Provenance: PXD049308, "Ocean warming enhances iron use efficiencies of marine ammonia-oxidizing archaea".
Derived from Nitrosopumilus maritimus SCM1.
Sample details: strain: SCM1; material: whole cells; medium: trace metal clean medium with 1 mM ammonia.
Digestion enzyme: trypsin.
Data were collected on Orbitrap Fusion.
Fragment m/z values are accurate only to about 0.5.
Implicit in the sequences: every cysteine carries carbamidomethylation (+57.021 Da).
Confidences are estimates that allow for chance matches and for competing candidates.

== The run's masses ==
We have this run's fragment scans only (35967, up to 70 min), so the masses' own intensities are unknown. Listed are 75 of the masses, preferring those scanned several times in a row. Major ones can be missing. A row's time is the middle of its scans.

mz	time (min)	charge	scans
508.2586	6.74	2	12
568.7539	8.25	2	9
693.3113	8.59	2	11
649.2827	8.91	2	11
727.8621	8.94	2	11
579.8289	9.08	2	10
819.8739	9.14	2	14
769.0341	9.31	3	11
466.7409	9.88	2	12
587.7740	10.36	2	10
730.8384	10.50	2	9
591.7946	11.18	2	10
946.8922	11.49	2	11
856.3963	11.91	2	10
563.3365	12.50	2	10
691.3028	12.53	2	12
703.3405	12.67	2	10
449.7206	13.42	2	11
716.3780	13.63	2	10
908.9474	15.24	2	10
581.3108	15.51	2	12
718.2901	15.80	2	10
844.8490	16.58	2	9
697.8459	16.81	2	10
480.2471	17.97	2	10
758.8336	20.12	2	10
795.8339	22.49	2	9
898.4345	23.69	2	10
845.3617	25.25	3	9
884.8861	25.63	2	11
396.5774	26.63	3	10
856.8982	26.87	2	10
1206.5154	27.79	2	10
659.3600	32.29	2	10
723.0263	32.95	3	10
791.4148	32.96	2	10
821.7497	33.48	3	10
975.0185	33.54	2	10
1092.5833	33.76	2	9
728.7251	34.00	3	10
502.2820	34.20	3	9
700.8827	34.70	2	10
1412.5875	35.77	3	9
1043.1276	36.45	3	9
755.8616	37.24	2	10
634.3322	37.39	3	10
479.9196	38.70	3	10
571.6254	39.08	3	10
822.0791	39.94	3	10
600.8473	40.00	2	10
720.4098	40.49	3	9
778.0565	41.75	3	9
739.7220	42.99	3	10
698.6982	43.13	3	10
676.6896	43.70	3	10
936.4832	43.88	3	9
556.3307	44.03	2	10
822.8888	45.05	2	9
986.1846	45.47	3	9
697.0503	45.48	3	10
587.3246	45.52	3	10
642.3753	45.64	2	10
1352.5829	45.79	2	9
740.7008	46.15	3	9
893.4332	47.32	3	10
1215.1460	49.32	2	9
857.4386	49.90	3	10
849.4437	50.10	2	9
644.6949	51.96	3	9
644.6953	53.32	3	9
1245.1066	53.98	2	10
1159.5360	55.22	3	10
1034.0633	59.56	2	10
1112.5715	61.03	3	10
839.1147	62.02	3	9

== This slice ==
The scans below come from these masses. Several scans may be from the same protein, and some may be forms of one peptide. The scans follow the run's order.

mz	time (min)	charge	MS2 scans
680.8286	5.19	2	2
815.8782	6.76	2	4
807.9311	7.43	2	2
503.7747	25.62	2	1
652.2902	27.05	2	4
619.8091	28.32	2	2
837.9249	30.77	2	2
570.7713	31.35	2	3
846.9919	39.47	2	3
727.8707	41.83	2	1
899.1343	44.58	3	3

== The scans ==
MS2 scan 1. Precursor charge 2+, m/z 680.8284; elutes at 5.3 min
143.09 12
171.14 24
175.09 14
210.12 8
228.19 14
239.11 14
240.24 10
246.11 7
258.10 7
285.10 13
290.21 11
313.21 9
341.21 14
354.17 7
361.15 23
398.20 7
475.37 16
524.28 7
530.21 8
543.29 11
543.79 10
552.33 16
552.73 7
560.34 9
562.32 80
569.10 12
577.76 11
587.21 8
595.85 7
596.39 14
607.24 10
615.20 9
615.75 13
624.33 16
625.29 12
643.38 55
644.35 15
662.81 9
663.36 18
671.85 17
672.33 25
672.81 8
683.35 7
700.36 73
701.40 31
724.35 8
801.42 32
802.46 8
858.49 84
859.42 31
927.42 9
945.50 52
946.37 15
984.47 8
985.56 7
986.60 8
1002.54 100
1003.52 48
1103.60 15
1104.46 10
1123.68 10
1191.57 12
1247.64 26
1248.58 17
Marked peaks: 175.09 y1 +R | 290.21 y2 +D | 361.15 y3 +A | 475.37 y4 +N | 643.38 y6 +PA | 700.36 y7 +G | 801.42 y8 +T | 858.49 y9 +G | 945.50 y10 +S | 1002.54 y11 +G | 1103.60 y12 +T | 552.33 y12^2+ | 595.85 y13^2+ +S | 1247.64 y14 +G | 624.33 y14^2+ | 171.14 b2 +IG | 258.10 b3 +S | 560.34 b7 | 683.35 y7-NH3 | 984.47 y11-H2O | 341.21 b4-H2O | 398.20 b5-H2O | 143.09 a2 | 671.85 p-H2O^2+ | 644.35 y6 iso1 | 701.40 y7 iso1 | 802.46 y8 iso1 | 859.42 y9 iso1 | 946.37 y10 iso1 | 1003.52 y11 iso1 | 1104.46 y12 iso1 | 1248.58 y14 iso1
Candidate sequences: {"IGSTGSGTGPANADR": "99%"}
Protein: Adenylosuccinate synthetase (purA, A9A3Q4)

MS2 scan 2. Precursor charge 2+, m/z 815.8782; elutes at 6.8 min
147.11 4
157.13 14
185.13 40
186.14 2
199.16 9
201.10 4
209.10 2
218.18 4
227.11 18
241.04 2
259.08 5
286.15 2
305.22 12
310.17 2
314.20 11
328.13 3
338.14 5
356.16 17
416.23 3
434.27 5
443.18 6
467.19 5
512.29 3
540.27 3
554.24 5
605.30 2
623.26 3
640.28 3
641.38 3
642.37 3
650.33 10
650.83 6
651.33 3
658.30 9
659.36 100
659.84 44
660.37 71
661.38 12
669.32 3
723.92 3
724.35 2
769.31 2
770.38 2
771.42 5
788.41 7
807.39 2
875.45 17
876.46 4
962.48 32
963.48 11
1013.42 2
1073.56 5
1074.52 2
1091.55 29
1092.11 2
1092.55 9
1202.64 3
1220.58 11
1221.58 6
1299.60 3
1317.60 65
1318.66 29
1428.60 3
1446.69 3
Marked peaks: 147.11 y1 +K | 218.18 y2 +A | 305.22 y3 +S | 434.27 y4 +E | 660.37 y6 +PE | 788.41 y7 +Q | 875.45 y8 +S | 962.48 y9 +S | 1091.55 y10 +E | 1220.58 y11 +E | 1317.60 y12 +P | 659.36 y12^2+ | 1446.69 y13 +E | 723.92 y13^2+ | 185.13 b2 +LA | 314.20 b3 +E | 540.27 b5 +PE | 669.32 b6 +E | 201.10 y2-NH3 | 416.23 y4-H2O | 642.37 y6-H2O | 770.38 y7-H2O | 771.42 y7-NH3 | 1073.56 y10-H2O | 1202.64 y11-H2O | 1299.60 y12-H2O | 650.33 y12-H2O^2+ | 1428.60 y13-H2O | 157.13 a2 | 286.15 a3 | 512.29 a5 | 661.38 y6 iso1 | 876.46 y8 iso1 | 963.48 y9 iso1 | 1221.58 y11 iso1 | 1318.66 y12 iso1
Candidate sequences: {"LAEPEESSQPEESAK": "99%"}
Protein: Cytochrome b/b6 domain (Nmar_1543, A9A4Y5)

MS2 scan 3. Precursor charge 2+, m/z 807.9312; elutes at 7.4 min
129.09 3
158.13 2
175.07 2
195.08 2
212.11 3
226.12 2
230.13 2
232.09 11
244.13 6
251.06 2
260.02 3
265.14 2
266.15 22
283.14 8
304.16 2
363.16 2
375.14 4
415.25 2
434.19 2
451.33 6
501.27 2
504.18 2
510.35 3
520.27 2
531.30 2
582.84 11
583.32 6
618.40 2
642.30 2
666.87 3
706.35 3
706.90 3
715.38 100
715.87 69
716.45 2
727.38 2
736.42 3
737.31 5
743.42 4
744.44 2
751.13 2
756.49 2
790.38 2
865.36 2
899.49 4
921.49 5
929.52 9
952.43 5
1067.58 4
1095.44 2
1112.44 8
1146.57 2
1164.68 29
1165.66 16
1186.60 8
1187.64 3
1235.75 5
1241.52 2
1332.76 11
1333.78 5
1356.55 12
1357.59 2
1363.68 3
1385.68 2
Marked peaks: 244.13 y2 +PK | 501.27 y4 +EK | 899.49 y8 | 1067.58 y10 +PA | 1164.68 y11 +P | 582.84 y11^2+ | 1235.75 y12 +A | 618.40 y12^2+ | 1332.76 y13 +P | 666.87 y13^2+ | 715.38 y14^2+ +P | 283.14 b3 +NAP | 451.33 b5 +PA | 129.09 y1-H2O | 226.12 y2-H2O | 952.43 y9-H2O | 1146.57 y11-H2O | 265.14 b3-H2O | 266.15 b3-NH3 | 363.16 b4-NH3 | 434.19 b5-NH3 | 531.30 b6-NH3 | 158.13 a2 | 1165.66 y11 iso1 | 1333.78 y13 iso1
Candidate sequences: {"NAPPAPPAPVSDEKPK": "99%"}
Protein: Cytochrome b/b6 domain (Nmar_1543, A9A4Y5)

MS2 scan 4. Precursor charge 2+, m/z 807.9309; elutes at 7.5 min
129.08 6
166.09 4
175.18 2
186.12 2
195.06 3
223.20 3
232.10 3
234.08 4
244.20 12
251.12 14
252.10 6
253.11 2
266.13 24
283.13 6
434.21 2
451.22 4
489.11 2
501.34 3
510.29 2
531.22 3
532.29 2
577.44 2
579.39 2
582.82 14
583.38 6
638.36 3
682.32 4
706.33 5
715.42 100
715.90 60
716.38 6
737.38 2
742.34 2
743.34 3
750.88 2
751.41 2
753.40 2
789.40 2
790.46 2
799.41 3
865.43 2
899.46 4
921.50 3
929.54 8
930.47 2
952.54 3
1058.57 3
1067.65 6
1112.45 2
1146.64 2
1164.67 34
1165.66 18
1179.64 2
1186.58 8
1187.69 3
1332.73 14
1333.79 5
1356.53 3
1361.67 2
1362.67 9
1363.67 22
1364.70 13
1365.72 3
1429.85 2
Same precursor as scan 3 and at about the same time. Shared peaks include scan 3's y2, y4, y8, y10, y11, y11^2+, y13 and y14^2+.
Marked peaks: 244.20 y2 +PK | 501.34 y4 +EK | 899.46 y8 | 1067.65 y10 +PA | 1164.67 y11 +P | 582.82 y11^2+ | 1332.73 y13 +PA | 715.42 y14^2+ +P | 750.88 y15^2+ +A | 186.12 b2 +NA | 283.13 b3 +P | 451.22 b5 +PA | 716.38 b8 +PPA | 129.08 y1-H2O | 952.54 y9-H2O | 1146.64 y11-H2O | 266.13 b3-NH3 | 434.21 b5-NH3 | 531.22 b6-NH3 | 1165.66 y11 iso1 | 1333.79 y13 iso1
Candidate sequences: {"NAPPAPPAPVSDEKPK": "99%"}
Protein: Cytochrome b/b6 domain (Nmar_1543, A9A4Y5)

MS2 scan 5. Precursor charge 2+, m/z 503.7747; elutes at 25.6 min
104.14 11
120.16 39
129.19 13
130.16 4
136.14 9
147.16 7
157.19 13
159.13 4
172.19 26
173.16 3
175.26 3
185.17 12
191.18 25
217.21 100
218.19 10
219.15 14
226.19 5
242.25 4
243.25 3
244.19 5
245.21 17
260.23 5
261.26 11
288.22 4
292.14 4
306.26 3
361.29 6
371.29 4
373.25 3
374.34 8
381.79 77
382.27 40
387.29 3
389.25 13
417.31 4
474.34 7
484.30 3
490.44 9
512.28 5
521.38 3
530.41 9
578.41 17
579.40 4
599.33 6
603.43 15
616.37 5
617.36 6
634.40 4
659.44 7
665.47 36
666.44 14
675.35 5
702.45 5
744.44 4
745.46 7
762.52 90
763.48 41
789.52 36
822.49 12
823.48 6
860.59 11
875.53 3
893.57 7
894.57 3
Marked peaks: 147.16 y1 +K | 261.26 y2 +N | 374.34 y3 +L | 521.38 y4 +F | 578.41 y5 +G | 665.47 y6 +S | 762.52 y7 +P | 381.79 y7^2+ | 875.53 y8 +L | 245.21 b2 +ML | 860.59 b8 | 129.19 y1-H2O | 244.19 y2-NH3 | 744.44 y7-H2O | 745.46 y7-NH3 | 217.21 a2 | 120.16 immonium F | 579.40 y5 iso1 | 666.44 y6 iso1 | 763.48 y7 iso1
Candidate sequences: {"MLPSGFLNK": "99%"}
Protein: Adenylosuccinate synthetase (purA, A9A3Q4)

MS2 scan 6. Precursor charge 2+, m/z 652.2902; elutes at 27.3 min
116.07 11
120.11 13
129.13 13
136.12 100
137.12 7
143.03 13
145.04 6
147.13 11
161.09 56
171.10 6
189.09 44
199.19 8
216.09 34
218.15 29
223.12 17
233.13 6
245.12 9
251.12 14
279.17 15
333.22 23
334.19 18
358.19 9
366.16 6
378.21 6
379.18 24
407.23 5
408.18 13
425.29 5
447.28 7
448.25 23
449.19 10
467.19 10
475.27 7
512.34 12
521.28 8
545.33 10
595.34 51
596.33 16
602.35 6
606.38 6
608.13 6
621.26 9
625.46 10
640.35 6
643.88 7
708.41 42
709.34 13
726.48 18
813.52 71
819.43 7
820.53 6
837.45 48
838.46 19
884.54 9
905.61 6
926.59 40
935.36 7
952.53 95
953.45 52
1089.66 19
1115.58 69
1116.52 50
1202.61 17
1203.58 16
Marked peaks: 147.13 y1 +K | 218.15 y2 +A | 333.22 y3 +D | 448.25 y4 +D | 595.34 y5 +F | 708.41 y6 +L | 837.45 y7 +E | 952.53 y8 +D | 1115.58 y9 +Y | 1202.61 y10 +S | 189.09 b2 +TS | 467.19 b4 +YD | 129.13 y1-H2O | 819.43 y7-H2O | 935.36 y8-NH3 | 171.10 b2-H2O | 161.09 a2 | 120.11 immonium F | 136.12 immonium Y | 838.46 y7 iso1 | 953.45 y8 iso1 | 1116.52 y9 iso1 | 1203.58 y10 iso1
Candidate sequences: {"TSYDELFDDAK": "99%"}
Protein: Adenylosuccinate synthetase (purA, A9A3Q4)

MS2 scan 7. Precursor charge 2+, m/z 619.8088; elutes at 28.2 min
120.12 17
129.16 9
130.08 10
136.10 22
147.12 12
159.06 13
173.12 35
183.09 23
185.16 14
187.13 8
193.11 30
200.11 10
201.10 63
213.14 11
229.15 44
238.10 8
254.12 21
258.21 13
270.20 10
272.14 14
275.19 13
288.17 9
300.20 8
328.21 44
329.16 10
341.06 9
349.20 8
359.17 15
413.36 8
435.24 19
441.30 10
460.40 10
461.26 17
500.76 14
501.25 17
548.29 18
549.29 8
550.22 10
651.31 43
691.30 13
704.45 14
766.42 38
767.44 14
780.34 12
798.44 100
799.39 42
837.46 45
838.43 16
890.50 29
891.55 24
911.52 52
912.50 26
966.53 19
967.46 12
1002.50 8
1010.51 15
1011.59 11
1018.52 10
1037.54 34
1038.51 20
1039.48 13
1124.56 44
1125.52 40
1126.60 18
Marked peaks: 147.12 y1 +K | 275.19 y3 +AG | 435.24 y4 +C | 550.22 y5 +D | 651.31 y6 +T | 798.44 y7 +F | 911.52 y8 +L | 1010.51 y9 +V | 1125.52 y10 +D | 229.15 b2 +LD | 328.21 b3 +V | 441.30 b4 +L | 129.16 y1-H2O | 130.08 y1-NH3 | 187.13 y2-NH3 | 258.21 y3-NH3 | 780.34 y7-H2O | 201.10 a2 | 300.20 a3 | 413.36 a4 | 120.12 immonium F | 799.39 y7 iso1 | 912.50 y8 iso1 | 1011.59 y9 iso1 | 1126.60 y10 iso1
Candidate sequences: {"LDVLFTDCAGK": "99%"}
Protein: Adenylosuccinate synthetase (purA, A9A3Q4)

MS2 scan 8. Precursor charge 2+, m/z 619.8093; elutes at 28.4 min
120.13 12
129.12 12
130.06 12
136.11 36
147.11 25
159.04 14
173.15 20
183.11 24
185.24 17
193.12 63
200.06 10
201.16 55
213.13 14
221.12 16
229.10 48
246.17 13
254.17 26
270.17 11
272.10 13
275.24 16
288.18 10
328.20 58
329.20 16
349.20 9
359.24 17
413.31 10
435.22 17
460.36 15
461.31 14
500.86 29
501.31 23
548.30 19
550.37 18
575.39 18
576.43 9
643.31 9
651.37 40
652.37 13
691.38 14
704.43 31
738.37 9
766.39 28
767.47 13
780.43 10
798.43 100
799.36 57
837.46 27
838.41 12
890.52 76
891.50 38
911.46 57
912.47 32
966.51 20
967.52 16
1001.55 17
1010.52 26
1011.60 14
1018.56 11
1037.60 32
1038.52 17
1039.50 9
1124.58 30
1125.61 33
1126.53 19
Same precursor as scan 7 and at about the same time. The peaks in common include scan 7's y3, y4, y5, y6, y7, y8, y9 and y10.
Marked peaks: 147.11 y1 +K | 275.24 y3 +AG | 435.22 y4 +C | 550.37 y5 +D | 651.37 y6 +T | 798.43 y7 +F | 911.46 y8 +L | 1010.52 y9 +V | 1125.61 y10 +D | 229.10 b2 +LD | 328.20 b3 +V | 129.12 y1-H2O | 201.16 a2 | 413.31 a4 | 120.13 immonium F | 652.37 y6 iso1 | 799.36 y7 iso1 | 912.47 y8 iso1 | 1011.60 y9 iso1 | 1126.53 y10 iso1
Candidate sequences: {"LDVLFTDCAGK": "99%"}
Protein: Adenylosuccinate synthetase (purA, A9A3Q4)

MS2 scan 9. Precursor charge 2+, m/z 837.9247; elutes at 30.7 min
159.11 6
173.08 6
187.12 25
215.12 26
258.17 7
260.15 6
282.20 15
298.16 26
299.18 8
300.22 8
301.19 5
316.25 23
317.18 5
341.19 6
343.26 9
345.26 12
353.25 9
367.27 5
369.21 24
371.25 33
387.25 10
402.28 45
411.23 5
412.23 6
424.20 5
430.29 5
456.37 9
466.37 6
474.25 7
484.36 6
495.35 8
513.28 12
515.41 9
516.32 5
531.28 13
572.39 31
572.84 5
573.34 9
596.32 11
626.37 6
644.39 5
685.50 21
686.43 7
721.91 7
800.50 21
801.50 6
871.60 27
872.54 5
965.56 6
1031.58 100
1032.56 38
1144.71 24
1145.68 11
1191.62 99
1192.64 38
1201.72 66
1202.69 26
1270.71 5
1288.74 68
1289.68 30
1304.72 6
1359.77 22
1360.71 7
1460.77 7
Marked peaks: 345.26 y3 +PTK | 402.28 y4 +G | 515.41 y5 +L | 572.39 y6 +G | 685.50 y7 +I | 800.50 y8 +D | 871.60 y9 +A | 1031.58 y10 +C | 1144.71 y11 +I | 572.84 y11^2+ | 1201.72 y12 +G | 1288.74 y13 +S | 1359.77 y14 +A | 1460.77 y15 +T | 215.12 b2 +DV | 316.25 b3 +T | 387.25 b4 +A | 474.25 b5 +S | 531.28 b6 +G | 644.39 b7 +I | 1270.71 y13-H2O | 721.91 y15-H2O^2+ | 298.16 b3-H2O | 369.21 b4-H2O | 456.37 b5-H2O | 513.28 b6-H2O | 626.37 b7-H2O | 187.12 a2 | 686.43 y7 iso1 | 801.50 y8 iso1 | 872.54 y9 iso1 | 1032.56 y10 iso1 | 1145.68 y11 iso1 | 1202.69 y12 iso1 | 1289.68 y13 iso1 | 1360.71 y14 iso1
Candidate sequences: {"DVTASGICADIGLGPTK": "99%"}
Protein: Adenylosuccinate synthetase (purA, A9A3Q4)

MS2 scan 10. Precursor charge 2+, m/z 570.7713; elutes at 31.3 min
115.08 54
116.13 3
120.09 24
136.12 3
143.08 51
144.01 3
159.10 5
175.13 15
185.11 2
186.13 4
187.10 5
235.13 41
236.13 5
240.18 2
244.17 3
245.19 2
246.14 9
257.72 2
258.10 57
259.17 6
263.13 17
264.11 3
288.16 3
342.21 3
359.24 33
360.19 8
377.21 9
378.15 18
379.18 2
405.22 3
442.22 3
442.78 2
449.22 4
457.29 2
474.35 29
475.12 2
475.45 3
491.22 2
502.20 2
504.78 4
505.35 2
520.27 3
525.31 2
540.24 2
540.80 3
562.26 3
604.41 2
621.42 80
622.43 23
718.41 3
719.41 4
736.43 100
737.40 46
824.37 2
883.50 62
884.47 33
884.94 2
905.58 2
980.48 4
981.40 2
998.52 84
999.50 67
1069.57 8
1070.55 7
Marked peaks: 175.13 y1 +R | 246.14 y2 +A | 359.24 y3 +L | 474.35 y4 +D | 621.42 y5 +F | 736.43 y6 +D | 883.50 y7 +F | 442.22 y7^2+ | 998.52 y8 +D | 1069.57 y9 +A | 143.08 b2 +AA | 258.10 b3 +D | 405.22 b4 +F | 520.27 b5 +D | 342.21 y3-NH3 | 457.29 y4-NH3 | 604.41 y5-NH3 | 718.41 y6-H2O | 719.41 y6-NH3 | 980.48 y8-H2O | 240.18 b3-H2O | 502.20 b5-H2O | 115.08 a2 | 377.21 a4 | 120.09 immonium F | 360.19 y3 iso1 | 622.43 y5 iso1 | 737.40 y6 iso1 | 884.47 y7 iso1 | 999.50 y8 iso1 | 1070.55 y9 iso1
Candidate sequences: {"AADFDFDLAR": "99%"}
Protein: Adenylosuccinate synthetase (purA, A9A3Q4)

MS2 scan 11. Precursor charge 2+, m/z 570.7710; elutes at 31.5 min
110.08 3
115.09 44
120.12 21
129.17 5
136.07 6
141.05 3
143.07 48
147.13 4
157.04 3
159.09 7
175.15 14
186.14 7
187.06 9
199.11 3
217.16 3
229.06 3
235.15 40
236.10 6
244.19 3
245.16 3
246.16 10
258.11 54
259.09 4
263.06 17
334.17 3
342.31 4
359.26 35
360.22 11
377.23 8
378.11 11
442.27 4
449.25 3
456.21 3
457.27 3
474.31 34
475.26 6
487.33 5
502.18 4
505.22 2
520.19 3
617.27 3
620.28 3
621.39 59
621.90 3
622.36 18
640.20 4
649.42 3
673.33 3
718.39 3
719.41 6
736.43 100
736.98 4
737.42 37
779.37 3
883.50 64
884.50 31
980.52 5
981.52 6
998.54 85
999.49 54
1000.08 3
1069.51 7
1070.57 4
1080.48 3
The same precursor as scan 10 and at about the same time. The peaks in common include scan 10's y3, y4, y5, y6, y7, y7^2+, y8 and y9.
Marked peaks: 175.15 y1 +R | 246.16 y2 +A | 359.26 y3 +L | 474.31 y4 +D | 621.39 y5 +F | 736.43 y6 +D | 883.50 y7 +F | 442.27 y7^2+ | 998.54 y8 +D | 1069.51 y9 +A | 143.07 b2 +AA | 258.11 b3 +D | 520.19 b5 +FD | 157.04 y1-H2O | 229.06 y2-NH3 | 342.31 y3-NH3 | 456.21 y4-H2O | 718.39 y6-H2O | 719.41 y6-NH3 | 980.52 y8-H2O | 981.52 y8-NH3 | 502.18 b5-H2O | 649.42 b6-H2O | 115.09 a2 | 377.23 a4 | 120.12 immonium F | 360.22 y3 iso1 | 475.26 y4 iso1 | 884.50 y7 iso1 | 999.49 y8 iso1 | 1070.57 y9 iso1
Candidate sequences: {"AADFDFDLAR": "99%"}
Protein: Adenylosuccinate synthetase (purA, A9A3Q4)

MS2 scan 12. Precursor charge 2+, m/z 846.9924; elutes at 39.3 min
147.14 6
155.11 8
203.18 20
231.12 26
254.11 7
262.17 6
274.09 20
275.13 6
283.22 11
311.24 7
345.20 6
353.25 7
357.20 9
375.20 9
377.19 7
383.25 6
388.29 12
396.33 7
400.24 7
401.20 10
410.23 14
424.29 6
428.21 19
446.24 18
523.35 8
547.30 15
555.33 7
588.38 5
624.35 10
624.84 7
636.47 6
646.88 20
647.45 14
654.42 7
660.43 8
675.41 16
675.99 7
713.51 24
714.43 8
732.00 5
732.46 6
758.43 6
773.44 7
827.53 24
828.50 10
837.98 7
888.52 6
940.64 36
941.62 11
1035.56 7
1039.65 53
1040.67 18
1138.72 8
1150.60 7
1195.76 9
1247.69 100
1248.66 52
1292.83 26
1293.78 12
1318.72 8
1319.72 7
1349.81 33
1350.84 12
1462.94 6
Marked peaks: 147.14 y1 +K | 388.29 y3 +LQ | 713.51 y6 +PEV | 827.53 y7 +N | 940.64 y8 +I | 1039.65 y9 +V | 1138.72 y10 +V | 1195.76 y11 +G | 1292.83 y12 +P | 646.88 y12^2+ | 1349.81 y13 +G | 675.41 y13^2+ | 1462.94 y14 +I | 732.00 y14^2+ | 231.12 b2 +VM | 401.20 b4 +IG | 555.33 b6 +PG | 654.42 b7 +V | 383.25 b4-H2O | 636.47 b7-H2O | 203.18 a2 | 837.98 p-H2O^2+ | 714.43 y6 iso1 | 828.50 y7 iso1 | 941.62 y8 iso1 | 1040.67 y9 iso1 | 1293.78 y12 iso1 | 1350.84 y13 iso1
Candidate sequences: {"VMIGPGVVINPEVLQK": "99%"}
Protein: Adenylosuccinate synthetase (purA, A9A3Q4)

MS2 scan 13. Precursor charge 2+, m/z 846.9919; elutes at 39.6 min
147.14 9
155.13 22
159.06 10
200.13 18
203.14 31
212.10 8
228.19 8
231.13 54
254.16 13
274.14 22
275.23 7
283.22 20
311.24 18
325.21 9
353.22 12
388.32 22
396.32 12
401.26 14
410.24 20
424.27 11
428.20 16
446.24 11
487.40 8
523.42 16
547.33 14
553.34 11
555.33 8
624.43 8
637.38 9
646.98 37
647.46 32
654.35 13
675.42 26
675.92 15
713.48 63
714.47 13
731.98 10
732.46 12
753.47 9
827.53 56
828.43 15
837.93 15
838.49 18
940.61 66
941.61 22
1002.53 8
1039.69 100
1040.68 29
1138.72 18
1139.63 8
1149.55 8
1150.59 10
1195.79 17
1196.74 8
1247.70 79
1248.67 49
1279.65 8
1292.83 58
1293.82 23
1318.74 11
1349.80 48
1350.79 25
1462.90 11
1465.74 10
Same precursor as scan 12 and at about the same time. The peaks in common include scan 12's y10, y11, y12, y12^2+, y13, y13^2+, y14 and y14^2+.
Marked peaks: 147.14 y1 +K | 275.23 y2 +Q | 388.32 y3 +L | 487.40 y4 +V | 713.48 y6 +PE | 827.53 y7 +N | 940.61 y8 +I | 1039.69 y9 +V | 1138.72 y10 +V | 1195.79 y11 +G | 1292.83 y12 +P | 646.98 y12^2+ | 1349.80 y13 +G | 675.42 y13^2+ | 1462.90 y14 +I | 731.98 y14^2+ | 231.13 b2 +VM | 401.26 b4 +IG | 555.33 b6 +PG | 654.35 b7 +V | 753.47 b8 +V | 203.14 a2 | 837.93 p-H2O^2+ | 714.47 y6 iso1 | 828.43 y7 iso1 | 941.61 y8 iso1 | 1040.68 y9 iso1 | 1139.63 y10 iso1 | 1196.74 y11 iso1 | 1293.82 y12 iso1 | 1350.79 y13 iso1
Candidate sequences: {"VMIGPGVVINPEVLQK": "99%"}
Protein: Adenylosuccinate synthetase (purA, A9A3Q4)

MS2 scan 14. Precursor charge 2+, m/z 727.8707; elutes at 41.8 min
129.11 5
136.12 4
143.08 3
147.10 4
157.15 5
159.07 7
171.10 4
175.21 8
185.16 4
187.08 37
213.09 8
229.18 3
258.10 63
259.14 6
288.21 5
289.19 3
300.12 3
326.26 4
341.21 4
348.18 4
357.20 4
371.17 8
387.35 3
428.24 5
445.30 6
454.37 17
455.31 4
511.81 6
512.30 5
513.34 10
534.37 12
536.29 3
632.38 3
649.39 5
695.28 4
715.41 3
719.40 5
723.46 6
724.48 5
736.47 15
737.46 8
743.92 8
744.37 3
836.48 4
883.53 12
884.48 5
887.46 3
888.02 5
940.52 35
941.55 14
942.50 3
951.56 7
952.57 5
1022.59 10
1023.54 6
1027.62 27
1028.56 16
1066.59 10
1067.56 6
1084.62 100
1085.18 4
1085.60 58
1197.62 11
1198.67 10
Marked peaks: 175.21 y1 +R | 288.21 y2 +L | 387.35 y3 +V | 534.37 y4 +F | 649.39 y5 +D | 736.47 y6 +S | 883.53 y7 +F | 940.52 y8 +G | 1027.62 y9 +S | 1084.62 y10 +G | 1197.62 y11 +L | 187.08 b2 +DA | 258.10 b3 +A | 371.17 b4 +L | 428.24 b5 +G | 157.15 y1-H2O | 632.38 y5-NH3 | 1066.59 y10-H2O | 159.07 a2 | 737.46 y6 iso1 | 884.48 y7 iso1 | 941.55 y8 iso1 | 1028.56 y9 iso1 | 1198.67 y11 iso1
Candidate sequences: {"DAALGSGFSDFVLR": "99%"}
Protein: Cytochrome b/b6 domain (Nmar_1543, A9A4Y5)

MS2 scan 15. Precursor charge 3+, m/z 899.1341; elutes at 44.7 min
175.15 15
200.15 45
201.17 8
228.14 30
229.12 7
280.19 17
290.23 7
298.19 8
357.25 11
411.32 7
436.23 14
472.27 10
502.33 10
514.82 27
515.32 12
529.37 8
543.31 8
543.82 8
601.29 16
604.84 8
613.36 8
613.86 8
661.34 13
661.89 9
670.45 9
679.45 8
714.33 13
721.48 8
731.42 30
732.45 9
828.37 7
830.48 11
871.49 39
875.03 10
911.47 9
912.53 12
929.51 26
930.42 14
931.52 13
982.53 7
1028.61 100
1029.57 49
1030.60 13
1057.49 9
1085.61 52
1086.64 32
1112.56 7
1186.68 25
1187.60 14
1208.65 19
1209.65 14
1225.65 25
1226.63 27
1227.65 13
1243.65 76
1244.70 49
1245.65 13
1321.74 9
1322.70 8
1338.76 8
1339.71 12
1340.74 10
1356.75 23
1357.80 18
Marked peaks: 175.15 y1 +R | 290.23 y2 +D | 502.33 y4 +VI | 731.42 y6 +ND | 830.48 y7 +V | 931.52 y8 +T | 1028.61 y9 +P | 514.82 y9^2+ | 1085.61 y10 +G | 543.31 y10^2+ | 1186.68 y11 +T | 1243.65 y12 +G | 1356.75 y13 +I | 1112.56 y21^2+ | 228.14 b2 +NI | 357.25 b3 +E | 472.27 b4 +D | 601.29 b5 +E | 714.33 b6 +L | 828.37 b7 +N | 929.51 b8 +T | 1226.63 b11 +PVT | 1339.71 b12 +I | 613.36 y12-H2O^2+ | 1338.76 y13-H2O | 982.53 y19-H2O^2+ | 911.47 b8-H2O | 912.53 b8-NH3 | 1208.65 b11-H2O | 1321.74 b12-H2O | 661.34 b12-H2O^2+ | 200.15 a2 | 1225.65 y12-H2O or y23-H2O^2+ | 732.45 y6 iso1 | 930.42 b8 iso1 | 1029.57 y9 iso1 | 1086.64 y10 iso1 | 1187.60 y11 iso1 | 1227.65 b11 iso1 | 1244.70 y12 iso1 | 1340.74 b12 iso1 | 1357.80 y13 iso1
Candidate sequences: {"NIEDELNTPVTIIGTGPTVNDVIDR": "99%"}
Protein: Adenylosuccinate synthetase (purA, A9A3Q4)

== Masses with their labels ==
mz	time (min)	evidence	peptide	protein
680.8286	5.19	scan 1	IGSTGSGTGPANADR	purA
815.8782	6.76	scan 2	LAEPEESSQPEESAK	Cytochrome b/b6 domain (A9A4Y5)
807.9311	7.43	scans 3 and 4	NAPPAPPAPVSDEKPK	Cytochrome b/b6 domain (A9A4Y5)
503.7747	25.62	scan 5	MLPSGFLNK	purA
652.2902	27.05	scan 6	TSYDELFDDAK	purA
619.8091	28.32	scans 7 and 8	LDVLFTDCAGK	purA
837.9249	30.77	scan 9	DVTASGICADIGLGPTK	purA
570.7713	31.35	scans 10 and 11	AADFDFDLAR	purA
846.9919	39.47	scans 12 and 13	VMIGPGVVINPEVLQK	purA
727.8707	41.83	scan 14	DAALGSGFSDFVLR	Cytochrome b/b6 domain (A9A4Y5)
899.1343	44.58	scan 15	NIEDELNTPVTIIGTGPTVNDVIDR	purA

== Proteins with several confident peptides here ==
- Scans 1, 5, 6, 7, 8, 9, 10, 11, 12, 13 and 15: 8 peptides of Adenylosuccinate synthetase (purA, A9A3Q4). These scans cover residues 56-64, 68-83, 120-134, 193-209, 256-265, 281-302 and 307-331 of its 333 residues.
- Scans 2, 3, 4 and 14: 3 peptides of Cytochrome b/b6 domain (Nmar_1543, A9A4Y5). These scans cover residues 177-190 and 454-484 of its 531 residues.